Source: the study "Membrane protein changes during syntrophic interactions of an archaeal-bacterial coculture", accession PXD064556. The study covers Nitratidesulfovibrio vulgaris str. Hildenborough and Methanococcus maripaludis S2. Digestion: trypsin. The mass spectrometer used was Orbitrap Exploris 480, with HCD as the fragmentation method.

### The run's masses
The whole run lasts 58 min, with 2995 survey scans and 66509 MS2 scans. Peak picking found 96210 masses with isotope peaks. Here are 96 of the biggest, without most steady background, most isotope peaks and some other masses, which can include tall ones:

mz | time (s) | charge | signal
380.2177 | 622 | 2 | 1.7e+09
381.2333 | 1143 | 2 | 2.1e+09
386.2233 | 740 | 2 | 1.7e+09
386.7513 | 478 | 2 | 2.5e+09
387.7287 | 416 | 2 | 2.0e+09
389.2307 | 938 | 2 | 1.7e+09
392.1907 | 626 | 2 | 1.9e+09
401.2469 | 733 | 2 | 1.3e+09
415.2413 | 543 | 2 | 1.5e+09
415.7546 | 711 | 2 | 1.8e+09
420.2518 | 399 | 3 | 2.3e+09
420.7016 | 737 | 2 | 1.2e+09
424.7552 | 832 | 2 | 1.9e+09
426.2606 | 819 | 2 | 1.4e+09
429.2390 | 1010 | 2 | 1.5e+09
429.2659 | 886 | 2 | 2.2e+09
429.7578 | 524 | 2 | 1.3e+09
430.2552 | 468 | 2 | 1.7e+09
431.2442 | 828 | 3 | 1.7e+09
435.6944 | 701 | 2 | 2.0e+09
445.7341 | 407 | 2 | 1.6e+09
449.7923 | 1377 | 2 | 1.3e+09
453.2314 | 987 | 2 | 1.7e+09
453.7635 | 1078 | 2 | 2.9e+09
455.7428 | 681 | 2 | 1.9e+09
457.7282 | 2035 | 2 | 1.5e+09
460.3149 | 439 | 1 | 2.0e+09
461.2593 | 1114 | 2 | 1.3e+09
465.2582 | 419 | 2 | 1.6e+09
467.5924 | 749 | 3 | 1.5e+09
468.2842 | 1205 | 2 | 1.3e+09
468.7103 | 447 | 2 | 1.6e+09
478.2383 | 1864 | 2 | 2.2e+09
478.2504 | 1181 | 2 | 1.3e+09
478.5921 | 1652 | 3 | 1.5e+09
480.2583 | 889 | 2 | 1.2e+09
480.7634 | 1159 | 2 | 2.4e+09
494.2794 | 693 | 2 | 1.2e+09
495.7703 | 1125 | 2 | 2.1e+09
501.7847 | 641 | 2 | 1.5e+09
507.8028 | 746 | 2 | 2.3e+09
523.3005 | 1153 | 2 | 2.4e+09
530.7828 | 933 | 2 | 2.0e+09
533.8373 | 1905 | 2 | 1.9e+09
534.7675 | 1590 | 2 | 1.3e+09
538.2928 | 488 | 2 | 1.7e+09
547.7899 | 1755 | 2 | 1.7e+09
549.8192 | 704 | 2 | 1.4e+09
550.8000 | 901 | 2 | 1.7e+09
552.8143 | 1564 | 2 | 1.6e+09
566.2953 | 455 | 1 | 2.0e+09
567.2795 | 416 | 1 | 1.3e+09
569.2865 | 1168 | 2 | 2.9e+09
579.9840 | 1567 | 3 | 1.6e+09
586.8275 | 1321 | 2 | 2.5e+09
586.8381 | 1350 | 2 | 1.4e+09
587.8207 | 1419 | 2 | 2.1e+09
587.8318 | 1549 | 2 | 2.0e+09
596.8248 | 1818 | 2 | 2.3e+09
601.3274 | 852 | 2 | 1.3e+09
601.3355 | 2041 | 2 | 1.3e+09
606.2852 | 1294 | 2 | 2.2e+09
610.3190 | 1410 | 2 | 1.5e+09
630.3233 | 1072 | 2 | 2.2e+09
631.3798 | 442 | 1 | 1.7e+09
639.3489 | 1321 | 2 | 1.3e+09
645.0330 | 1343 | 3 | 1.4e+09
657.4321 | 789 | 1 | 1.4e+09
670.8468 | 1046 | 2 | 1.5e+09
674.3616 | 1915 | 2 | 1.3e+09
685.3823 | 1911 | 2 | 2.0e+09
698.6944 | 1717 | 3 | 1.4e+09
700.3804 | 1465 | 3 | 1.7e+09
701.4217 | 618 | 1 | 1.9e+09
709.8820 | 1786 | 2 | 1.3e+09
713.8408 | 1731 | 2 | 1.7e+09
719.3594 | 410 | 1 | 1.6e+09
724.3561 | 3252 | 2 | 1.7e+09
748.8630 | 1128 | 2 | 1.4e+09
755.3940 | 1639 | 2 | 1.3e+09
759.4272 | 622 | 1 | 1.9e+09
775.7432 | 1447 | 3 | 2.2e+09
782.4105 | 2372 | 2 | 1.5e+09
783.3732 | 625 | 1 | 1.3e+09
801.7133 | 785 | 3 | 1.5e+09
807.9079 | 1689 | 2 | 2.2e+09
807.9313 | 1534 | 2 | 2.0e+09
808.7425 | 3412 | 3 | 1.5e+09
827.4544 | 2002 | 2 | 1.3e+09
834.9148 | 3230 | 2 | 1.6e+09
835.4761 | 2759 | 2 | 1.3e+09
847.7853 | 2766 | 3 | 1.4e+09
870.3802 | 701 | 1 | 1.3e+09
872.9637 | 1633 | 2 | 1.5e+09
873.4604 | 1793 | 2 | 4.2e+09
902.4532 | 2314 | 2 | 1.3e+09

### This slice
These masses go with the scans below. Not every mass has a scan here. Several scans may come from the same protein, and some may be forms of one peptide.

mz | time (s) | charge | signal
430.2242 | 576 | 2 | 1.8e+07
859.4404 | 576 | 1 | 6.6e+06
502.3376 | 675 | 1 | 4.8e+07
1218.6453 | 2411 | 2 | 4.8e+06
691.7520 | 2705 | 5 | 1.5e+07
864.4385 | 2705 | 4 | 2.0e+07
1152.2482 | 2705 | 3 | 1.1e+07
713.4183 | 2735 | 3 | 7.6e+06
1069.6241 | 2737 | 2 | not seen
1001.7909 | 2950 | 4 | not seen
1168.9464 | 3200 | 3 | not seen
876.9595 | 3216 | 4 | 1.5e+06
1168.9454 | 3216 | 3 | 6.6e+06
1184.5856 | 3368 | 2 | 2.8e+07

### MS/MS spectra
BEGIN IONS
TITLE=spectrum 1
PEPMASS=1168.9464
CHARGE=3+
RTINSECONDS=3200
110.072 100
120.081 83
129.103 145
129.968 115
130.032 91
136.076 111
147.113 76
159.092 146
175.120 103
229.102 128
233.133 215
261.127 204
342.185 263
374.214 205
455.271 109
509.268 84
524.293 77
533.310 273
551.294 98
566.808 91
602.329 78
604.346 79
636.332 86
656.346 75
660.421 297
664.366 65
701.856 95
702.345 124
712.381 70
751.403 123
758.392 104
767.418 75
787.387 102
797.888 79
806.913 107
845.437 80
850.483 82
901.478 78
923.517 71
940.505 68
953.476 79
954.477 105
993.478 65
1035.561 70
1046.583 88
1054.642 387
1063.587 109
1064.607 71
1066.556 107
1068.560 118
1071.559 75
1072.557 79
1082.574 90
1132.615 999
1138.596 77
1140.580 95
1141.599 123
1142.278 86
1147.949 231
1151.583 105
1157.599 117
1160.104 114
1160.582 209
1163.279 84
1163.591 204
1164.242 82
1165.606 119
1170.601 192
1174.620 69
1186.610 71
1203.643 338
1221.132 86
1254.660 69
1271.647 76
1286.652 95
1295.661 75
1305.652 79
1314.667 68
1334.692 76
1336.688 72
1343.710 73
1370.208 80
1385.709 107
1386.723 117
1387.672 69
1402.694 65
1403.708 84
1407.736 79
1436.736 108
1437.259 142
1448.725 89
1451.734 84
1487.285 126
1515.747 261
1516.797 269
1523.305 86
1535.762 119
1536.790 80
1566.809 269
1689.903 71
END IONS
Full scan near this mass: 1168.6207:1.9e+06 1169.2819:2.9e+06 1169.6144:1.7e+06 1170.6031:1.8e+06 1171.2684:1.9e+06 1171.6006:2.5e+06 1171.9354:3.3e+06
Annotation:
y1	175.120
y5	551.294
y6	664.366
y7	751.403
y8	850.483
y10	1035.561
y11	1132.615
y11 2+	566.808
y12	1203.643
y12 2+	602.329
y13	1334.692
y14	1448.725
y15	1535.762
b9	940.505
b12	1271.647
b12 2+	636.332
b13	1402.694
b13 2+	701.856
b14	1515.747
b14 2+	758.392
b15 2+	806.913
b21 2+	1151.583
y10-H2O 2+	509.268
y12-NH3	1186.610
prec-NH3 3+	1163.279
internal MIP	342.185
internal IPML	455.271
internal PMLISN	656.346
immonium F	120.081
b13 isotope	1403.708
What it could be:
  LMEAGPNKVSPFMIPMLISNMAPGQVSIFTGAR	high
Protein: 3-oxoacyl-[acyl-carrier-protein] synthase 2 (fabF, Q72CS9, Nitratidesulfovibrio vulgaris)

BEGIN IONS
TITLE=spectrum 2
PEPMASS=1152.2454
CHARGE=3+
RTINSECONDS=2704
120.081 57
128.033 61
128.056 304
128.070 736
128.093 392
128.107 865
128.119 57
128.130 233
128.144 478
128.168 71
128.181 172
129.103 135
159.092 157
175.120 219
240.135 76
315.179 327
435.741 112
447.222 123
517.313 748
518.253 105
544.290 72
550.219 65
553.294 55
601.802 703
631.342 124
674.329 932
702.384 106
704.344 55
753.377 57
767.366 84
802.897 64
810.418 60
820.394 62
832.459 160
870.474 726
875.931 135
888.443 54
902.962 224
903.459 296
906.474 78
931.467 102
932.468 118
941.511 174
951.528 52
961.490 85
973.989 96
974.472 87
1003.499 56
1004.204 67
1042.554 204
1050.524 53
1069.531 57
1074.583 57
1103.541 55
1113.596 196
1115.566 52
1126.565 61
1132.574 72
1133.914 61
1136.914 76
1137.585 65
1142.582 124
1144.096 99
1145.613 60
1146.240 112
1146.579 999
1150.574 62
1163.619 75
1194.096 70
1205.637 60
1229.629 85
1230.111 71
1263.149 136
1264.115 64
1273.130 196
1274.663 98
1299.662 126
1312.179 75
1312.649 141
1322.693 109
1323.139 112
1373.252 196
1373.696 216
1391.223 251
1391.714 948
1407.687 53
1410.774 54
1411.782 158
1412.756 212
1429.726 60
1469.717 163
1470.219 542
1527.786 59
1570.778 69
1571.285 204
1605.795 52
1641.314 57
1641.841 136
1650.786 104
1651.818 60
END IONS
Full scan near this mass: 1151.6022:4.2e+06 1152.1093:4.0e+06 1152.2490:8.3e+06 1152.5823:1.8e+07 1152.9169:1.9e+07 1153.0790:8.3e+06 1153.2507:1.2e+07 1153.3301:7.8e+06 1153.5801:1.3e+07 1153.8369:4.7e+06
Annotation:
y1	175.120
y5	517.313
y8	832.459
y9	961.490
y10	1074.583
y11	1205.637
y26 2+	1391.223
y29 2+	1570.778
b3	315.179
b6	674.329
b8	931.467
b9 2+	544.290
b10 2+	601.802
b13 2+	753.377
b16 2+	902.962
b19 2+	1003.499
b27 2+	1469.717
prec-H2O 3+	1146.240
prec-NH3 3+	1146.579
immonium F	120.081
b16 2+ isotope	903.459
b8 isotope	932.468
b27 2+ isotope	1470.219
y29 2+ isotope	1571.285
What it could be:
  ASRPFDKERDGFVLGEGSGMLMLESLDSALAR	fairly high
Protein: 3-oxoacyl-[acyl-carrier-protein] synthase 2 (fabF, Q72CS9, Nitratidesulfovibrio vulgaris)

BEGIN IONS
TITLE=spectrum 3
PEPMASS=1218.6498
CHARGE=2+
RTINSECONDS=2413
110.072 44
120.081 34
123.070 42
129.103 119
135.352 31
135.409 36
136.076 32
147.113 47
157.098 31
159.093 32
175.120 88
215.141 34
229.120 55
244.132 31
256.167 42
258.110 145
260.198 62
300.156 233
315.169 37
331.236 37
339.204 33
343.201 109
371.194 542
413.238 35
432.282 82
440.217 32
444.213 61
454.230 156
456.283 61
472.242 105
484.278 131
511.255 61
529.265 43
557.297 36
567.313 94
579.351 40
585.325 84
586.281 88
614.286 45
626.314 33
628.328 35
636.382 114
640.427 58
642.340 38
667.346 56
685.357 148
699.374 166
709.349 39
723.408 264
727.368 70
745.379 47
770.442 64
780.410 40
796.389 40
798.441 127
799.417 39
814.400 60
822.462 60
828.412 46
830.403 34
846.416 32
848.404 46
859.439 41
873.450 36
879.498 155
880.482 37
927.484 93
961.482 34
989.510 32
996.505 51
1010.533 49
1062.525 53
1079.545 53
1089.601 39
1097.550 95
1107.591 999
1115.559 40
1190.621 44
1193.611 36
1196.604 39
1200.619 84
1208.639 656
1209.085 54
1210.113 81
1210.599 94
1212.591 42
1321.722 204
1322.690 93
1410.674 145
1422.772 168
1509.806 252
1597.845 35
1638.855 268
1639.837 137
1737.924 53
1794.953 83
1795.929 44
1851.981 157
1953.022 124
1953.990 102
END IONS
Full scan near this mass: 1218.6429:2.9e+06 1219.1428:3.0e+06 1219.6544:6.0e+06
Annotation:
y1	147.113
y2	260.198
y3	331.236
y4	432.282
y5	579.351
y6	636.382
y7	723.408
y9	879.498
y10	1010.533
y11	1107.591
y12	1208.639
y13	1321.722
y14	1422.772
y15	1509.806
y16	1638.855
y17	1737.924
y18	1794.953
y19	1851.981
y20	1953.022
b2	229.120
b3	300.156
b4	371.194
b5	484.278
b6	585.325
b7	642.340
b8	699.374
b9	798.441
b10	927.484
b12	1115.559
y1-H2O	129.103
y12-H2O	1190.621
b6-H2O	567.313
b11-H2O	996.505
b12-H2O	1097.550
a4	343.201
a5	456.283
a9	770.442
prec-NH3 2+	1210.113
internal GV	157.098
internal IT	215.141
internal GVS	244.132
internal AAI	256.167
internal DAA	258.110
internal TGGV	315.169
internal TITP	413.238
immonium F	120.081
What it could be:
  IDAAITGGVESTITPMGVSGFTALK	high
Protein: 3-oxoacyl-[acyl-carrier-protein] synthase 2 (fabF, Q72CS9, Nitratidesulfovibrio vulgaris)

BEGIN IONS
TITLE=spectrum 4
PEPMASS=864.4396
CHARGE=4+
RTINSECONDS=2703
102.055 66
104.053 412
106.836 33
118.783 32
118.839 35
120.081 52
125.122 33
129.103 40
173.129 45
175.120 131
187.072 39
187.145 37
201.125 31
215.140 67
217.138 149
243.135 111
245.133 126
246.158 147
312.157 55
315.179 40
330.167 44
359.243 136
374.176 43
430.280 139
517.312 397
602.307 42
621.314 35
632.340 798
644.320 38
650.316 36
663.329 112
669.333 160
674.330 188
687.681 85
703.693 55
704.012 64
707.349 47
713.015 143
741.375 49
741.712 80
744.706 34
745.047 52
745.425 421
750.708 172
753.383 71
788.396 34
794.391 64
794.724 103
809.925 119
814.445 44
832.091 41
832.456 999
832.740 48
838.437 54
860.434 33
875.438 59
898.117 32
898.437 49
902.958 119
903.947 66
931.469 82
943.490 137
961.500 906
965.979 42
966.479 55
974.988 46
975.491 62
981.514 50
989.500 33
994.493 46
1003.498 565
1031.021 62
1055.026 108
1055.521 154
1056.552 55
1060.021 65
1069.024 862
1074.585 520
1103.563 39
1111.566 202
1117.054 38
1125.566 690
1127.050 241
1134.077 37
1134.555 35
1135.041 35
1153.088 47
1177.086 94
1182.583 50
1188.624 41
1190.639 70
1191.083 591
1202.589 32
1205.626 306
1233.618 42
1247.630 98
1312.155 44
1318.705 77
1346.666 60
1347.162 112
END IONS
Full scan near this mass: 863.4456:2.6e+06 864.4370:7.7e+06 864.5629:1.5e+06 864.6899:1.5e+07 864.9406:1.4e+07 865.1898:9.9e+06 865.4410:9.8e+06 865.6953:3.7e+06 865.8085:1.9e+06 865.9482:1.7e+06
Same neutral mass as scan 2, at another charge and at about the same time. The peaks in common include scan 2's b16 2+, b19 2+, y1, y5, y8, y9, y10 and y11.
Annotation:
y1	175.120
y2	246.158
y3	359.243
y4	430.280
y5	517.312
y6	632.340
y7	745.425
y8	832.456
y9	961.500
y10	1074.585
y11	1205.626
y12	1318.705
y19 2+	975.491
b3	315.179
b6	674.330
b8	931.469
b10	1202.589
b13 2+	753.383
b14 2+	809.925
b15 2+	838.437
b16 2+	902.958
b16 3+	602.307
b17 3+	621.314
b18 2+	974.988
b19 2+	1003.498
b19 3+	669.333
b20 2+	1069.024
b20 3+	713.015
b21 2+	1125.566
b21 3+	750.708
b22 2+	1191.083
b22 3+	794.391
b23 2+	1247.630
b23 3+	832.091
b24 2+	1312.155
y8-H2O	814.445
y9-H2O	943.490
y15-H2O 2+	788.396
b18-H2O 2+	965.979
b18-NH3 2+	966.479
b19-H2O 2+	994.493
b20-H2O 2+	1060.021
b21-NH3 2+	1117.054
b25-H2O 2+	1346.666
internal SL-CO	173.129
internal GE	187.072
internal SL	201.125
internal LE-CO	215.140
internal ML-CO	217.138
internal LE	243.135
internal ML	245.133
internal LES-H2O	312.157
internal LES	330.167
internal MLE	374.176
immonium E	102.055
immonium M	104.053
immonium F	120.081
b22 3+ isotope	794.724
b25-H2O 2+ isotope	1347.162
What it could be:
  ASRPFDKERDGFVLGEGSGMLMLESLDSALAR	high
Protein: 3-oxoacyl-[acyl-carrier-protein] synthase 2 (fabF, Q72CS9, Nitratidesulfovibrio vulgaris)

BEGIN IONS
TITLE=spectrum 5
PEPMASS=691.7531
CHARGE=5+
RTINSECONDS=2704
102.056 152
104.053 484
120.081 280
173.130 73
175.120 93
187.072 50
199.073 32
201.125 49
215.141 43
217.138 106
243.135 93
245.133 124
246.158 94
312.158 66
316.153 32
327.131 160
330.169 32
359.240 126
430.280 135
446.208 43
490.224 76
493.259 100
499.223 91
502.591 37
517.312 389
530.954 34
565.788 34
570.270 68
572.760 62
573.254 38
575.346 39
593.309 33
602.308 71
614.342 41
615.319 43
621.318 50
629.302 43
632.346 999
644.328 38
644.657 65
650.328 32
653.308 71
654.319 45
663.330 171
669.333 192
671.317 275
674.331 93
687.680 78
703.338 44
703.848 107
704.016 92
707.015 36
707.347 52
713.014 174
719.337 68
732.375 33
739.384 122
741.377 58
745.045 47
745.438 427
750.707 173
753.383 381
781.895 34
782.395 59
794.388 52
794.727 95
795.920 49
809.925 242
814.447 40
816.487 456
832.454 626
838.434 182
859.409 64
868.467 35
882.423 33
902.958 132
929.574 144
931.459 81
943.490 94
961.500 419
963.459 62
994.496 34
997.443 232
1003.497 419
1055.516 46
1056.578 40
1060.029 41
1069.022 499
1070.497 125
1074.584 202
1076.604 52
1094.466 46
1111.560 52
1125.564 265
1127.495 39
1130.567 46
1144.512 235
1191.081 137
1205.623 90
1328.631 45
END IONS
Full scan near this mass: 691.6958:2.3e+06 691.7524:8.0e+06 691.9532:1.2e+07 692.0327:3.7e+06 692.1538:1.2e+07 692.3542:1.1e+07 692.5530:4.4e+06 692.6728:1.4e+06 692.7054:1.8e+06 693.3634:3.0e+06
Same neutral mass as scan 4, in a different charge state and at about the same time. Shared peaks include that scan's y3, y4, y5, y6, y8, y9, y10 and y11.
Annotation:
y1	175.120
y2	246.158
y3	359.240
y4	430.280
y5	517.312
y6	632.346
y8	832.454
y9	961.500
y10	1074.584
y11	1205.623
b6	674.331
b12 2+	703.848
b13 2+	753.383
b13 3+	502.591
b14 2+	809.925
b15 2+	838.434
b16 2+	902.958
b16 3+	602.308
b17 3+	621.318
b18 3+	650.328
b19 2+	1003.497
b19 3+	669.333
b20 2+	1069.022
b20 3+	713.014
b21 2+	1125.564
b21 3+	750.707
b22 2+	1191.081
b22 3+	794.388
y6-NH3	615.319
y8-H2O	814.447
y9-H2O	943.490
y10-H2O	1056.578
b19-H2O 2+	994.496
internal SL-CO	173.130
internal GE	187.072
internal SL	201.125
internal LE-CO	215.141
internal ML-CO	217.138
internal LE	243.135
internal ML	245.133
internal LES-H2O	312.158
internal SLD	316.153
internal LES	330.169
immonium E	102.056
immonium M	104.053
immonium F	120.081
b22 3+ isotope	794.727
What it could be:
  ASRPFDKERDGFVLGEGSGMLMLESLDSALAR	high
Protein: 3-oxoacyl-[acyl-carrier-protein] synthase 2 (fabF, Q72CS9, Nitratidesulfovibrio vulgaris)
Likely interfering peptide: HGIDFTPNDFIAIGTDVLK [z=3] - b5 570.270, y5 575.346, b6 671.317, y8 816.487, y9 929.574, b9 997.443, b10 1144.512, b12 1328.631

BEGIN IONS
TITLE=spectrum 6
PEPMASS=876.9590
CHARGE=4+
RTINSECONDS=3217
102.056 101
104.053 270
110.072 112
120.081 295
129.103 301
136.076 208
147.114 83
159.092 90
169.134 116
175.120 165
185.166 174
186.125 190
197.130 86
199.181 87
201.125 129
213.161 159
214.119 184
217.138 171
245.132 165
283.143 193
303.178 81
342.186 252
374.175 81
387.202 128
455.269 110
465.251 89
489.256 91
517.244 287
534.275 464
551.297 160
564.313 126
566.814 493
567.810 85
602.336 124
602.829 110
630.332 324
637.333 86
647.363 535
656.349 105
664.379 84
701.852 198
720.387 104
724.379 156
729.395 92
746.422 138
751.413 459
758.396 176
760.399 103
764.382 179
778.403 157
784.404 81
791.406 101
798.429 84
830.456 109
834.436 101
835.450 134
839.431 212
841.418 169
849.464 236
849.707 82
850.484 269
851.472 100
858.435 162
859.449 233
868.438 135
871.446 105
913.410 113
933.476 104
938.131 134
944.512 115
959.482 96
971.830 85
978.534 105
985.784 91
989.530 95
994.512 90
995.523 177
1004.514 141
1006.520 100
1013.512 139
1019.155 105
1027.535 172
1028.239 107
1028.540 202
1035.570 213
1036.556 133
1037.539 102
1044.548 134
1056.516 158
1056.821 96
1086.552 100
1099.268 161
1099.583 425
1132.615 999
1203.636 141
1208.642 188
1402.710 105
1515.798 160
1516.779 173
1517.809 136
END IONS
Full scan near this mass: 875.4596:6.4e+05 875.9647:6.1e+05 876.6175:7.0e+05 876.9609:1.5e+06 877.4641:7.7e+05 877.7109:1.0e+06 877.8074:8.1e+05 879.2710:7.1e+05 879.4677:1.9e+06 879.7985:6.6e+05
Same neutral mass as scan 1, at another charge and at about the same time. Shared peaks include that scan's y6, y7, y8, y10, y11, y11 2+, y12 and y12 2+.
Annotation:
y1	175.120
y3	303.178
y5	551.297
y6	664.379
y7	751.413
y8	850.484
y9	978.534
y10	1035.570
y11	1132.615
y11 2+	566.814
y12	1203.636
y12 2+	602.336
y19 2+	995.523
y30 3+	1044.548
b2	245.132
b3	374.175
b8	841.418
b10	1027.535
b13	1402.710
b13 2+	701.852
b14	1515.798
b14 2+	758.396
y4-NH3	387.202
y5-NH3	534.275
y6-NH3	647.363
a2	217.138
internal PGQ	283.143
internal MIP	342.186
internal IPML	455.269
internal PFMI	489.256
internal PMLISN	656.349
immonium E	102.056
immonium M	104.053
immonium F	120.081
b10 isotope	1028.540
What it could be:
  LMEAGPNKVSPFMIPMLISNMAPGQVSIFTGAR	high
Protein: 3-oxoacyl-[acyl-carrier-protein] synthase 2 (fabF, Q72CS9, Nitratidesulfovibrio vulgaris)

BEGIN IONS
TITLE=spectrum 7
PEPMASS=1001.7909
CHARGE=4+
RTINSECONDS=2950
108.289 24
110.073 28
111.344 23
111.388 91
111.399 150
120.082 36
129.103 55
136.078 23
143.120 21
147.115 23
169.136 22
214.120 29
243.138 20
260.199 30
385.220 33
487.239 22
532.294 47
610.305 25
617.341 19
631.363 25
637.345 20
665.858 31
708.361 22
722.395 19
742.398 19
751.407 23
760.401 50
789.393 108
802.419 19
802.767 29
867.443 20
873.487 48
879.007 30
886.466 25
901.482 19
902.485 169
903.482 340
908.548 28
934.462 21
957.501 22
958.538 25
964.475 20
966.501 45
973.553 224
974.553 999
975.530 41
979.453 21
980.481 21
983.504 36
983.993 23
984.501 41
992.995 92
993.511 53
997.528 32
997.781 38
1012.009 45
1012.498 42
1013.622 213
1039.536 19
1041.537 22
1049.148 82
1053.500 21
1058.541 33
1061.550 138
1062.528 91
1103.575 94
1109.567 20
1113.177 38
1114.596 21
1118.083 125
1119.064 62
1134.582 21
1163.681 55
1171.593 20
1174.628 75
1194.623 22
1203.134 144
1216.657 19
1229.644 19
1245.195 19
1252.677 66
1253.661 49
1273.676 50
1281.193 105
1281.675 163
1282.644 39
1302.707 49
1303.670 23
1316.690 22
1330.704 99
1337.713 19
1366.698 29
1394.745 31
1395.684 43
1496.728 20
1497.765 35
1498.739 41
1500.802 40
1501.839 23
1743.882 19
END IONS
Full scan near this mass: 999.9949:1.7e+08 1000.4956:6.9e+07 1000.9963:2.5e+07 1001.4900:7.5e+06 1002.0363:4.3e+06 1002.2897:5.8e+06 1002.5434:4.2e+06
Annotation:
y1	147.115
y3	385.220
y4	532.294
y5	631.363
y6	760.401
y7	873.487
y9	1103.575
y10	1216.657
y11	1273.676
y11 2+	637.345
y12	1330.704
y12 2+	665.858
y13 2+	722.395
y14	1500.802
b5	610.305
b8	867.443
b9	966.501
b11	1194.623
b18 2+	983.504
b19 2+	1012.009
b20 2+	1061.550
b21 2+	1118.083
b22 2+	1174.628
b23 2+	1203.134
b23 3+	802.419
b24 2+	1252.677
b25 2+	1281.193
b26 2+	1337.713
b28 2+	1394.745
y1-H2O	129.103
y6-H2O	742.398
y8-NH3	957.501
b15-H2O 2+	789.393
b21-NH3 2+	1109.567
prec-NH3 4+	997.528
internal GVG	214.120
immonium H	110.073
immonium F	120.082
prec-NH3 4+ isotope	997.781
What it could be:
  MLVEHSGLVIDESNADRVGVLLGVGLGGLETIEVFHTK	high
Protein: 3-oxoacyl-[acyl-carrier-protein] synthase 2 (fabF, Q72CS9, Nitratidesulfovibrio vulgaris)

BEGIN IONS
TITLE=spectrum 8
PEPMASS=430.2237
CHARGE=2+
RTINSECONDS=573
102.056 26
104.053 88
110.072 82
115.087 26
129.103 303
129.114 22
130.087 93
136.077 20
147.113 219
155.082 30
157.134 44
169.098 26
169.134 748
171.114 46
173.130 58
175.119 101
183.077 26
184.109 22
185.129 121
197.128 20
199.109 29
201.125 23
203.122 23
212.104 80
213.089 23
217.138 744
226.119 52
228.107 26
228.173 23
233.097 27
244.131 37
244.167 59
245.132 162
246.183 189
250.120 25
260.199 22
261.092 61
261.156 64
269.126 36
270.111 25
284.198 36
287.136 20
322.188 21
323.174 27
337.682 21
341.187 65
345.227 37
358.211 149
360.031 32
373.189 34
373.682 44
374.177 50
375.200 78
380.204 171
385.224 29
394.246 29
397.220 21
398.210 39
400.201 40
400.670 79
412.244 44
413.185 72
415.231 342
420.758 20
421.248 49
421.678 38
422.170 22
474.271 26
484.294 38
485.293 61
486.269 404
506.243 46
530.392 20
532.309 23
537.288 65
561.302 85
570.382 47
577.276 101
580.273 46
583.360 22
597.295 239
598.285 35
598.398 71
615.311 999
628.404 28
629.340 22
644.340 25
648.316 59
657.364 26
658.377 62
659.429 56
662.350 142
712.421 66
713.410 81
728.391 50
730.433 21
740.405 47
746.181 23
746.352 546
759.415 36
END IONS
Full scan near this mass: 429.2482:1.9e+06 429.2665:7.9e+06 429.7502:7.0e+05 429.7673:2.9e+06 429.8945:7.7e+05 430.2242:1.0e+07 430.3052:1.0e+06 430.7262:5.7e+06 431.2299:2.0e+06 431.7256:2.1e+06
Annotation:
y1	147.113
y2	261.156
y3	358.211
y4	415.231
y5	486.269
y6	615.311
y7	746.352
y7 2+	373.682
b2	245.132
b3	374.177
y1-H2O	129.103
y1-NH3	130.087
y2-NH3	244.131
y3-NH3	341.187
y4-H2O	397.220
y6-H2O	597.295
y6-NH3	598.285
a2	217.138
internal GP	155.082
internal PN-CO	184.109
internal PN	212.104
internal AGP	226.119
internal ME-CO	233.097
internal ME	261.092
internal GPN	269.126
immonium E	102.056
immonium M	104.053
What it could be:
  LMEAGPNK	high
Protein: 3-oxoacyl-[acyl-carrier-protein] synthase 2 (fabF, Q72CS9, Nitratidesulfovibrio vulgaris)

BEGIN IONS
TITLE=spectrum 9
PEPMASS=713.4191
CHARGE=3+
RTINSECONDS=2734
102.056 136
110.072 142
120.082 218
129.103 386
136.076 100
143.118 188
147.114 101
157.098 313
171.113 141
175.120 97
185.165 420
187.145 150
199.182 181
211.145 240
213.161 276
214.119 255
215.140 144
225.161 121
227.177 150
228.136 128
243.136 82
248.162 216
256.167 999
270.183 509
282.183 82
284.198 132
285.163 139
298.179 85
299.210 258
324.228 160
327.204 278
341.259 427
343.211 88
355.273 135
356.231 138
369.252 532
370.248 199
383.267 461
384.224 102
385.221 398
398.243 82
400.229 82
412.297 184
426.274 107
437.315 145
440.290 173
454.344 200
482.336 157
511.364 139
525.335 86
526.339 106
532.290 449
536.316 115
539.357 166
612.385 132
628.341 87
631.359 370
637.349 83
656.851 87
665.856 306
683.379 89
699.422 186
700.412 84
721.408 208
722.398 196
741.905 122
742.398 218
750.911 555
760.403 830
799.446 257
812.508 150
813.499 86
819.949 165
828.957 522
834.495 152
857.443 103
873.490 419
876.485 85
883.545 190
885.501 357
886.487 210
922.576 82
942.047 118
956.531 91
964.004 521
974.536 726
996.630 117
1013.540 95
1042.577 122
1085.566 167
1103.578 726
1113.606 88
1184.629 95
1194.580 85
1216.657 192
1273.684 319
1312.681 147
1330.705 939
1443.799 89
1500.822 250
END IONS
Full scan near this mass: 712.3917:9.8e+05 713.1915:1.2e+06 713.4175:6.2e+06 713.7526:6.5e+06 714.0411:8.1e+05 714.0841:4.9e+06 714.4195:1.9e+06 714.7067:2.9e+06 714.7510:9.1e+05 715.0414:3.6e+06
Relative to scan 7, the neutral mass is about 1865.90 Da lighter. The peaks in common include scan 7's y9, y10, y11, y11 2+, y12, y12 2+, y13 2+ and y14.
Annotation:
y1	147.114
y2	248.162
y3	385.221
y4	532.290
y5	631.359
y6	760.403
y7	873.490
y8	974.536
y9	1103.578
y10	1216.657
y11	1273.684
y11 2+	637.349
y12	1330.705
y12 2+	665.856
y13	1443.799
y13 2+	722.398
y14	1500.822
y14 2+	750.911
y16 2+	828.957
y17 2+	885.501
y18 2+	942.047
b2	157.098
b3	256.167
b4	369.252
b5	482.336
b6	539.357
b11	922.576
y6-H2O	742.398
y8-H2O	956.531
y9-H2O	1085.566
y11-H2O 2+	628.341
y12-H2O 2+	656.851
y14-H2O 2+	741.905
y16-H2O 2+	819.949
y17-H2O 2+	876.485
a2	129.103
a4	341.259
a5	454.344
a6	511.364
internal LG-CO	143.118
internal LG	171.113
internal VL-CO	185.165
internal TI-CO	187.145
internal LL-CO	199.182
internal VL	213.161
internal GVG	214.119
internal TI	215.140
internal LL	227.177
internal GLG	228.136
internal LE	243.136
internal GVL	270.183
internal LLG	284.198
internal LGVG	327.204
internal GVLL	383.267
immonium E	102.056
immonium H	110.072
immonium F	120.082
What it could be:
  VGVLLGVGLGGLETIEVFHTK	high
Protein: 3-oxoacyl-[acyl-carrier-protein] synthase 2 (fabF, Q72CS9, Nitratidesulfovibrio vulgaris)

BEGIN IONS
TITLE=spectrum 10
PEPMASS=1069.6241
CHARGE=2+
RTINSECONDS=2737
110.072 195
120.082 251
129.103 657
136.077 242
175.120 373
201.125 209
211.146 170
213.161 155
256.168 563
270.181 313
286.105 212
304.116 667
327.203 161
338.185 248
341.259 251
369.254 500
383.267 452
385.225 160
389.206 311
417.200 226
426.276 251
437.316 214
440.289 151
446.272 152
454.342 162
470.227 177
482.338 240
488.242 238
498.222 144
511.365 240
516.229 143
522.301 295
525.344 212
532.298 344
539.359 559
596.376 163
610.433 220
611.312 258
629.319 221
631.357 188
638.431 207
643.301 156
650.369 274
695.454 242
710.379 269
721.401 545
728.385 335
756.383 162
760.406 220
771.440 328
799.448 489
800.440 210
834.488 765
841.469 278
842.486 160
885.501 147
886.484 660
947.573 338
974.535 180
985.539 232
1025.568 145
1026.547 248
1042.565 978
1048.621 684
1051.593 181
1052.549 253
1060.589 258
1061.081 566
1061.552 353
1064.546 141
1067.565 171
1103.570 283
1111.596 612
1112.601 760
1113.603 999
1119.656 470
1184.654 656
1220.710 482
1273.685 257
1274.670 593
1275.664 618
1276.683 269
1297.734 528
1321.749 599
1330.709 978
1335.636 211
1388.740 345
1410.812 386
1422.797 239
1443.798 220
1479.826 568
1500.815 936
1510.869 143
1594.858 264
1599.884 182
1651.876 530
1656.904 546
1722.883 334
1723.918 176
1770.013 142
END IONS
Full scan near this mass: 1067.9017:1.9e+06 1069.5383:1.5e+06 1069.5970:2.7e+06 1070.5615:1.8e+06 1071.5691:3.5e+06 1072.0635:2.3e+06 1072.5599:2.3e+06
Same neutral mass as scan 9, in a different charge state and at about the same time. The peaks in common include that scan's y6, y8, y9, y11, y12, y13, y14 and y17 2+.
Annotation:
y3	385.225
y4	532.298
y5	631.357
y6	760.406
y8	974.535
y9	1103.570
y11	1273.685
y12	1330.709
y13	1443.798
y14	1500.815
y15	1599.884
y15 2+	800.440
y16	1656.904
y17	1770.013
y17 2+	885.501
b3	256.168
b4	369.254
b5	482.338
b6	539.359
b7	638.431
b8	695.454
a2	129.103
a4	341.259
a5	454.342
a6	511.365
a7	610.433
internal LGVG	327.203
internal GVLL	383.267
immonium H	110.072
immonium F	120.082
What it could be:
  VGVLLGVGLGGLETIEVFHTK	high
Protein: 3-oxoacyl-[acyl-carrier-protein] synthase 2 (fabF, Q72CS9, Nitratidesulfovibrio vulgaris)

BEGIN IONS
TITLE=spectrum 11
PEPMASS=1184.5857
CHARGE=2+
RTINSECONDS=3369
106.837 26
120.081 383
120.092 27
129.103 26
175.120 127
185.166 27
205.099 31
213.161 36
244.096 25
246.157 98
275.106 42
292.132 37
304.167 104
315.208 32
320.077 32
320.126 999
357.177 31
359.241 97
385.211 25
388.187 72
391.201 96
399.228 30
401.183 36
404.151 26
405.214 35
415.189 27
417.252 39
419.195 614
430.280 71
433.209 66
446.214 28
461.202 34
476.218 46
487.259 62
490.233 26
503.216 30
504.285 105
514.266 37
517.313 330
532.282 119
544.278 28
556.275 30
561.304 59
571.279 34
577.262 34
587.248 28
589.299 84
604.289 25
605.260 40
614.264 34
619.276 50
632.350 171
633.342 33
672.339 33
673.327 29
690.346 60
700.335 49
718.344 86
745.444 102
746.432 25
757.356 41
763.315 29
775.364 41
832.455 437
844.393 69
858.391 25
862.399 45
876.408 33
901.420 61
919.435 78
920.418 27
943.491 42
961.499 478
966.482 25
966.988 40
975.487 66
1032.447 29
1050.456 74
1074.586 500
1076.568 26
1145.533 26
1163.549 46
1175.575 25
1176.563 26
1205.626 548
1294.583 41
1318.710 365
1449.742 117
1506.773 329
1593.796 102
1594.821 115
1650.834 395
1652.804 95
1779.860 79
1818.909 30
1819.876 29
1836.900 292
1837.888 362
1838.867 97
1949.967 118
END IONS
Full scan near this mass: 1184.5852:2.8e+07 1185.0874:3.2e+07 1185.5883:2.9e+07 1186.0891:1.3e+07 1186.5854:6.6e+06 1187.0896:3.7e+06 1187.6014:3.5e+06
Compared with scan 2, the neutral mass is about 1086.56 Da lighter. The peaks in common include that scan's y1, y5, y8, y9, y10 and y11.
Annotation:
y1	175.120
y2	246.157
y3	359.241
y4	430.280
y5	517.313
y8	832.455
y9	961.499
y10	1074.586
y11	1205.626
y12	1318.710
y13	1449.742
y14	1506.773
y15	1593.796
y16	1650.834
y17	1779.860
y18	1836.900
y19	1949.967
y19 2+	975.487
b3	320.126
b4	419.195
b5	532.282
b6	589.299
b7	718.344
b8	775.364
b9	862.399
b11	1050.456
b12	1163.549
b13	1294.583
y9-H2O	943.491
y18-NH3	1819.876
y19-H2O 2+	966.482
y19-NH3 2+	966.988
b4-H2O	401.183
b5-H2O	514.266
b7-H2O	700.335
b8-H2O	757.356
b9-H2O	844.393
b10-H2O	901.420
b11-H2O	1032.447
b12-H2O	1145.533
a3	292.132
a4	391.201
a5	504.285
a6	561.304
a7	690.346
prec-H2O 2+	1175.575
internal VL-CO	185.166
internal GF	205.099
internal VL	213.161
internal GEG	244.096
internal GFV	304.167
internal LGEG	357.177
internal VLGE	399.228
internal GFVL	417.252
internal LMLE	487.259
immonium F	120.081
y18 isotope	1837.888
What it could be:
  DGFVLGEGSGMLMLESLDSALAR	high
Protein: 3-oxoacyl-[acyl-carrier-protein] synthase 2 (fabF, Q72CS9, Nitratidesulfovibrio vulgaris)

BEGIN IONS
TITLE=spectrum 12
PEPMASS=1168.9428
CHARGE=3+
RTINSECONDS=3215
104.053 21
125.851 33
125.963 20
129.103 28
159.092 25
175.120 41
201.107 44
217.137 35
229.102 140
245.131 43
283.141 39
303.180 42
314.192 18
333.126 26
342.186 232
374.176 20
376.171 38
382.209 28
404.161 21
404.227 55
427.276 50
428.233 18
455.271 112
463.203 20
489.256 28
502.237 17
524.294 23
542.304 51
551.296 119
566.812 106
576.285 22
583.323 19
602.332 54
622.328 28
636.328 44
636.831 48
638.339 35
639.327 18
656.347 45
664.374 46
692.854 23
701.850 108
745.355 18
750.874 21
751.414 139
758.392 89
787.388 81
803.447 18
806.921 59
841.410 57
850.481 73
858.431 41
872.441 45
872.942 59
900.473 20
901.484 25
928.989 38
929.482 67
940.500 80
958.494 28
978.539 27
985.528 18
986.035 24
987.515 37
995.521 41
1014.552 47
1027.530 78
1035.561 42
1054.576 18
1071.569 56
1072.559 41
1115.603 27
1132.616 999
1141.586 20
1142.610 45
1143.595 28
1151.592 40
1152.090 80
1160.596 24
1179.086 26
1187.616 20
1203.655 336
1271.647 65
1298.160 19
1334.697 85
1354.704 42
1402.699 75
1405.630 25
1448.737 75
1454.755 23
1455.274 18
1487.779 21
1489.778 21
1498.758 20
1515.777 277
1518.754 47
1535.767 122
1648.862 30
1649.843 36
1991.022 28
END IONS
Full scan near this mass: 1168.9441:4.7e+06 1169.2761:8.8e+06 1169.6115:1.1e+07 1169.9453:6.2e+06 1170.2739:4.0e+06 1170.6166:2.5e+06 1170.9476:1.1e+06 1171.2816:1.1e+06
The same neutral mass as scan 6, in a different charge state and at about the same time. The peaks in common include scan 6's y8, y9, y10, y11, y11 2+, y12, y12 2+ and y19 2+.
Annotation:
y1	175.120
y3	303.180
y4	404.227
y5	551.296
y6	664.374
y7	751.414
y8	850.481
y9	978.539
y10	1035.561
y11	1132.616
y11 2+	566.812
y12	1203.655
y12 2+	602.332
y13	1334.697
y14	1448.737
y15	1535.767
y16	1648.862
y19 2+	995.521
b2	245.131
b3	374.176
b5	502.237
b9	940.500
b10	1027.530
b12	1271.647
b12 2+	636.328
b13	1402.699
b13 2+	701.850
b14	1515.777
b14 2+	758.392
b15 2+	806.921
b16 2+	872.441
b17 2+	928.989
b18 2+	985.528
b21 2+	1151.592
y11-NH3	1115.603
y15-NH3	1518.754
b13-H2O 2+	692.854
b14-NH3	1498.758
a2	217.137
a14	1487.779
internal PM-CO	201.107
internal PM	229.102
internal PGQ	283.141
internal SNM	333.126
internal MIP	342.186
internal PFM	376.171
internal PGQV	382.209
internal SNMA	404.161
internal IPML	455.271
internal SPFM	463.203
internal PFMI	489.256
internal PMLIS	542.304
internal PMLISN	656.347
immonium M	104.053
b12 2+ isotope	636.831
b16 2+ isotope	872.942
b18 2+ isotope	986.035
b21 2+ isotope	1152.090
What it could be:
  LMEAGPNKVSPFMIPMLISNMAPGQVSIFTGAR	high
Protein: 3-oxoacyl-[acyl-carrier-protein] synthase 2 (fabF, Q72CS9, Nitratidesulfovibrio vulgaris)

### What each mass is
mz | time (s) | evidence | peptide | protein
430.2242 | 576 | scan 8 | LMEAGPNK | fabF
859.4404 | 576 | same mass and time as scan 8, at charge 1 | LMEAGPNK | fabF
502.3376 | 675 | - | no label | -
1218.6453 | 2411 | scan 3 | IDAAITGGVESTITPMGVSGFTALK | fabF
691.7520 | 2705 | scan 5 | ASRPFDKERDGFVLGEGSGMLMLESLDSALAR | fabF
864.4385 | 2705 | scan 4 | ASRPFDKERDGFVLGEGSGMLMLESLDSALAR | fabF
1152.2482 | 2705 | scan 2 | ASRPFDKERDGFVLGEGSGMLMLESLDSALAR | fabF
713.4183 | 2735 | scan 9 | VGVLLGVGLGGLETIEVFHTK | fabF
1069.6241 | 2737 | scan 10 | VGVLLGVGLGGLETIEVFHTK | fabF
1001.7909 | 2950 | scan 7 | MLVEHSGLVIDESNADRVGVLLGVGLGGLETIEVFHTK | fabF
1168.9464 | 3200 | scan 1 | LMEAGPNKVSPFMIPMLISNMAPGQVSIFTGAR | fabF
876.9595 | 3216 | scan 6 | LMEAGPNKVSPFMIPMLISNMAPGQVSIFTGAR | fabF
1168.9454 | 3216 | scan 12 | LMEAGPNKVSPFMIPMLISNMAPGQVSIFTGAR | fabF
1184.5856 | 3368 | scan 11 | DGFVLGEGSGMLMLESLDSALAR | fabF

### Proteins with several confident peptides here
- Scans 1, 2, 3, 4, 5, 6, 7, 8, 9, 10, 11 and 12: 7 peptides of 3-oxoacyl-[acyl-carrier-protein] synthase 2 (fabF, Q72CS9, Nitratidesulfovibrio vulgaris). These scans cover residues 84-154, 183-207 and 220-251 of its 415 residues.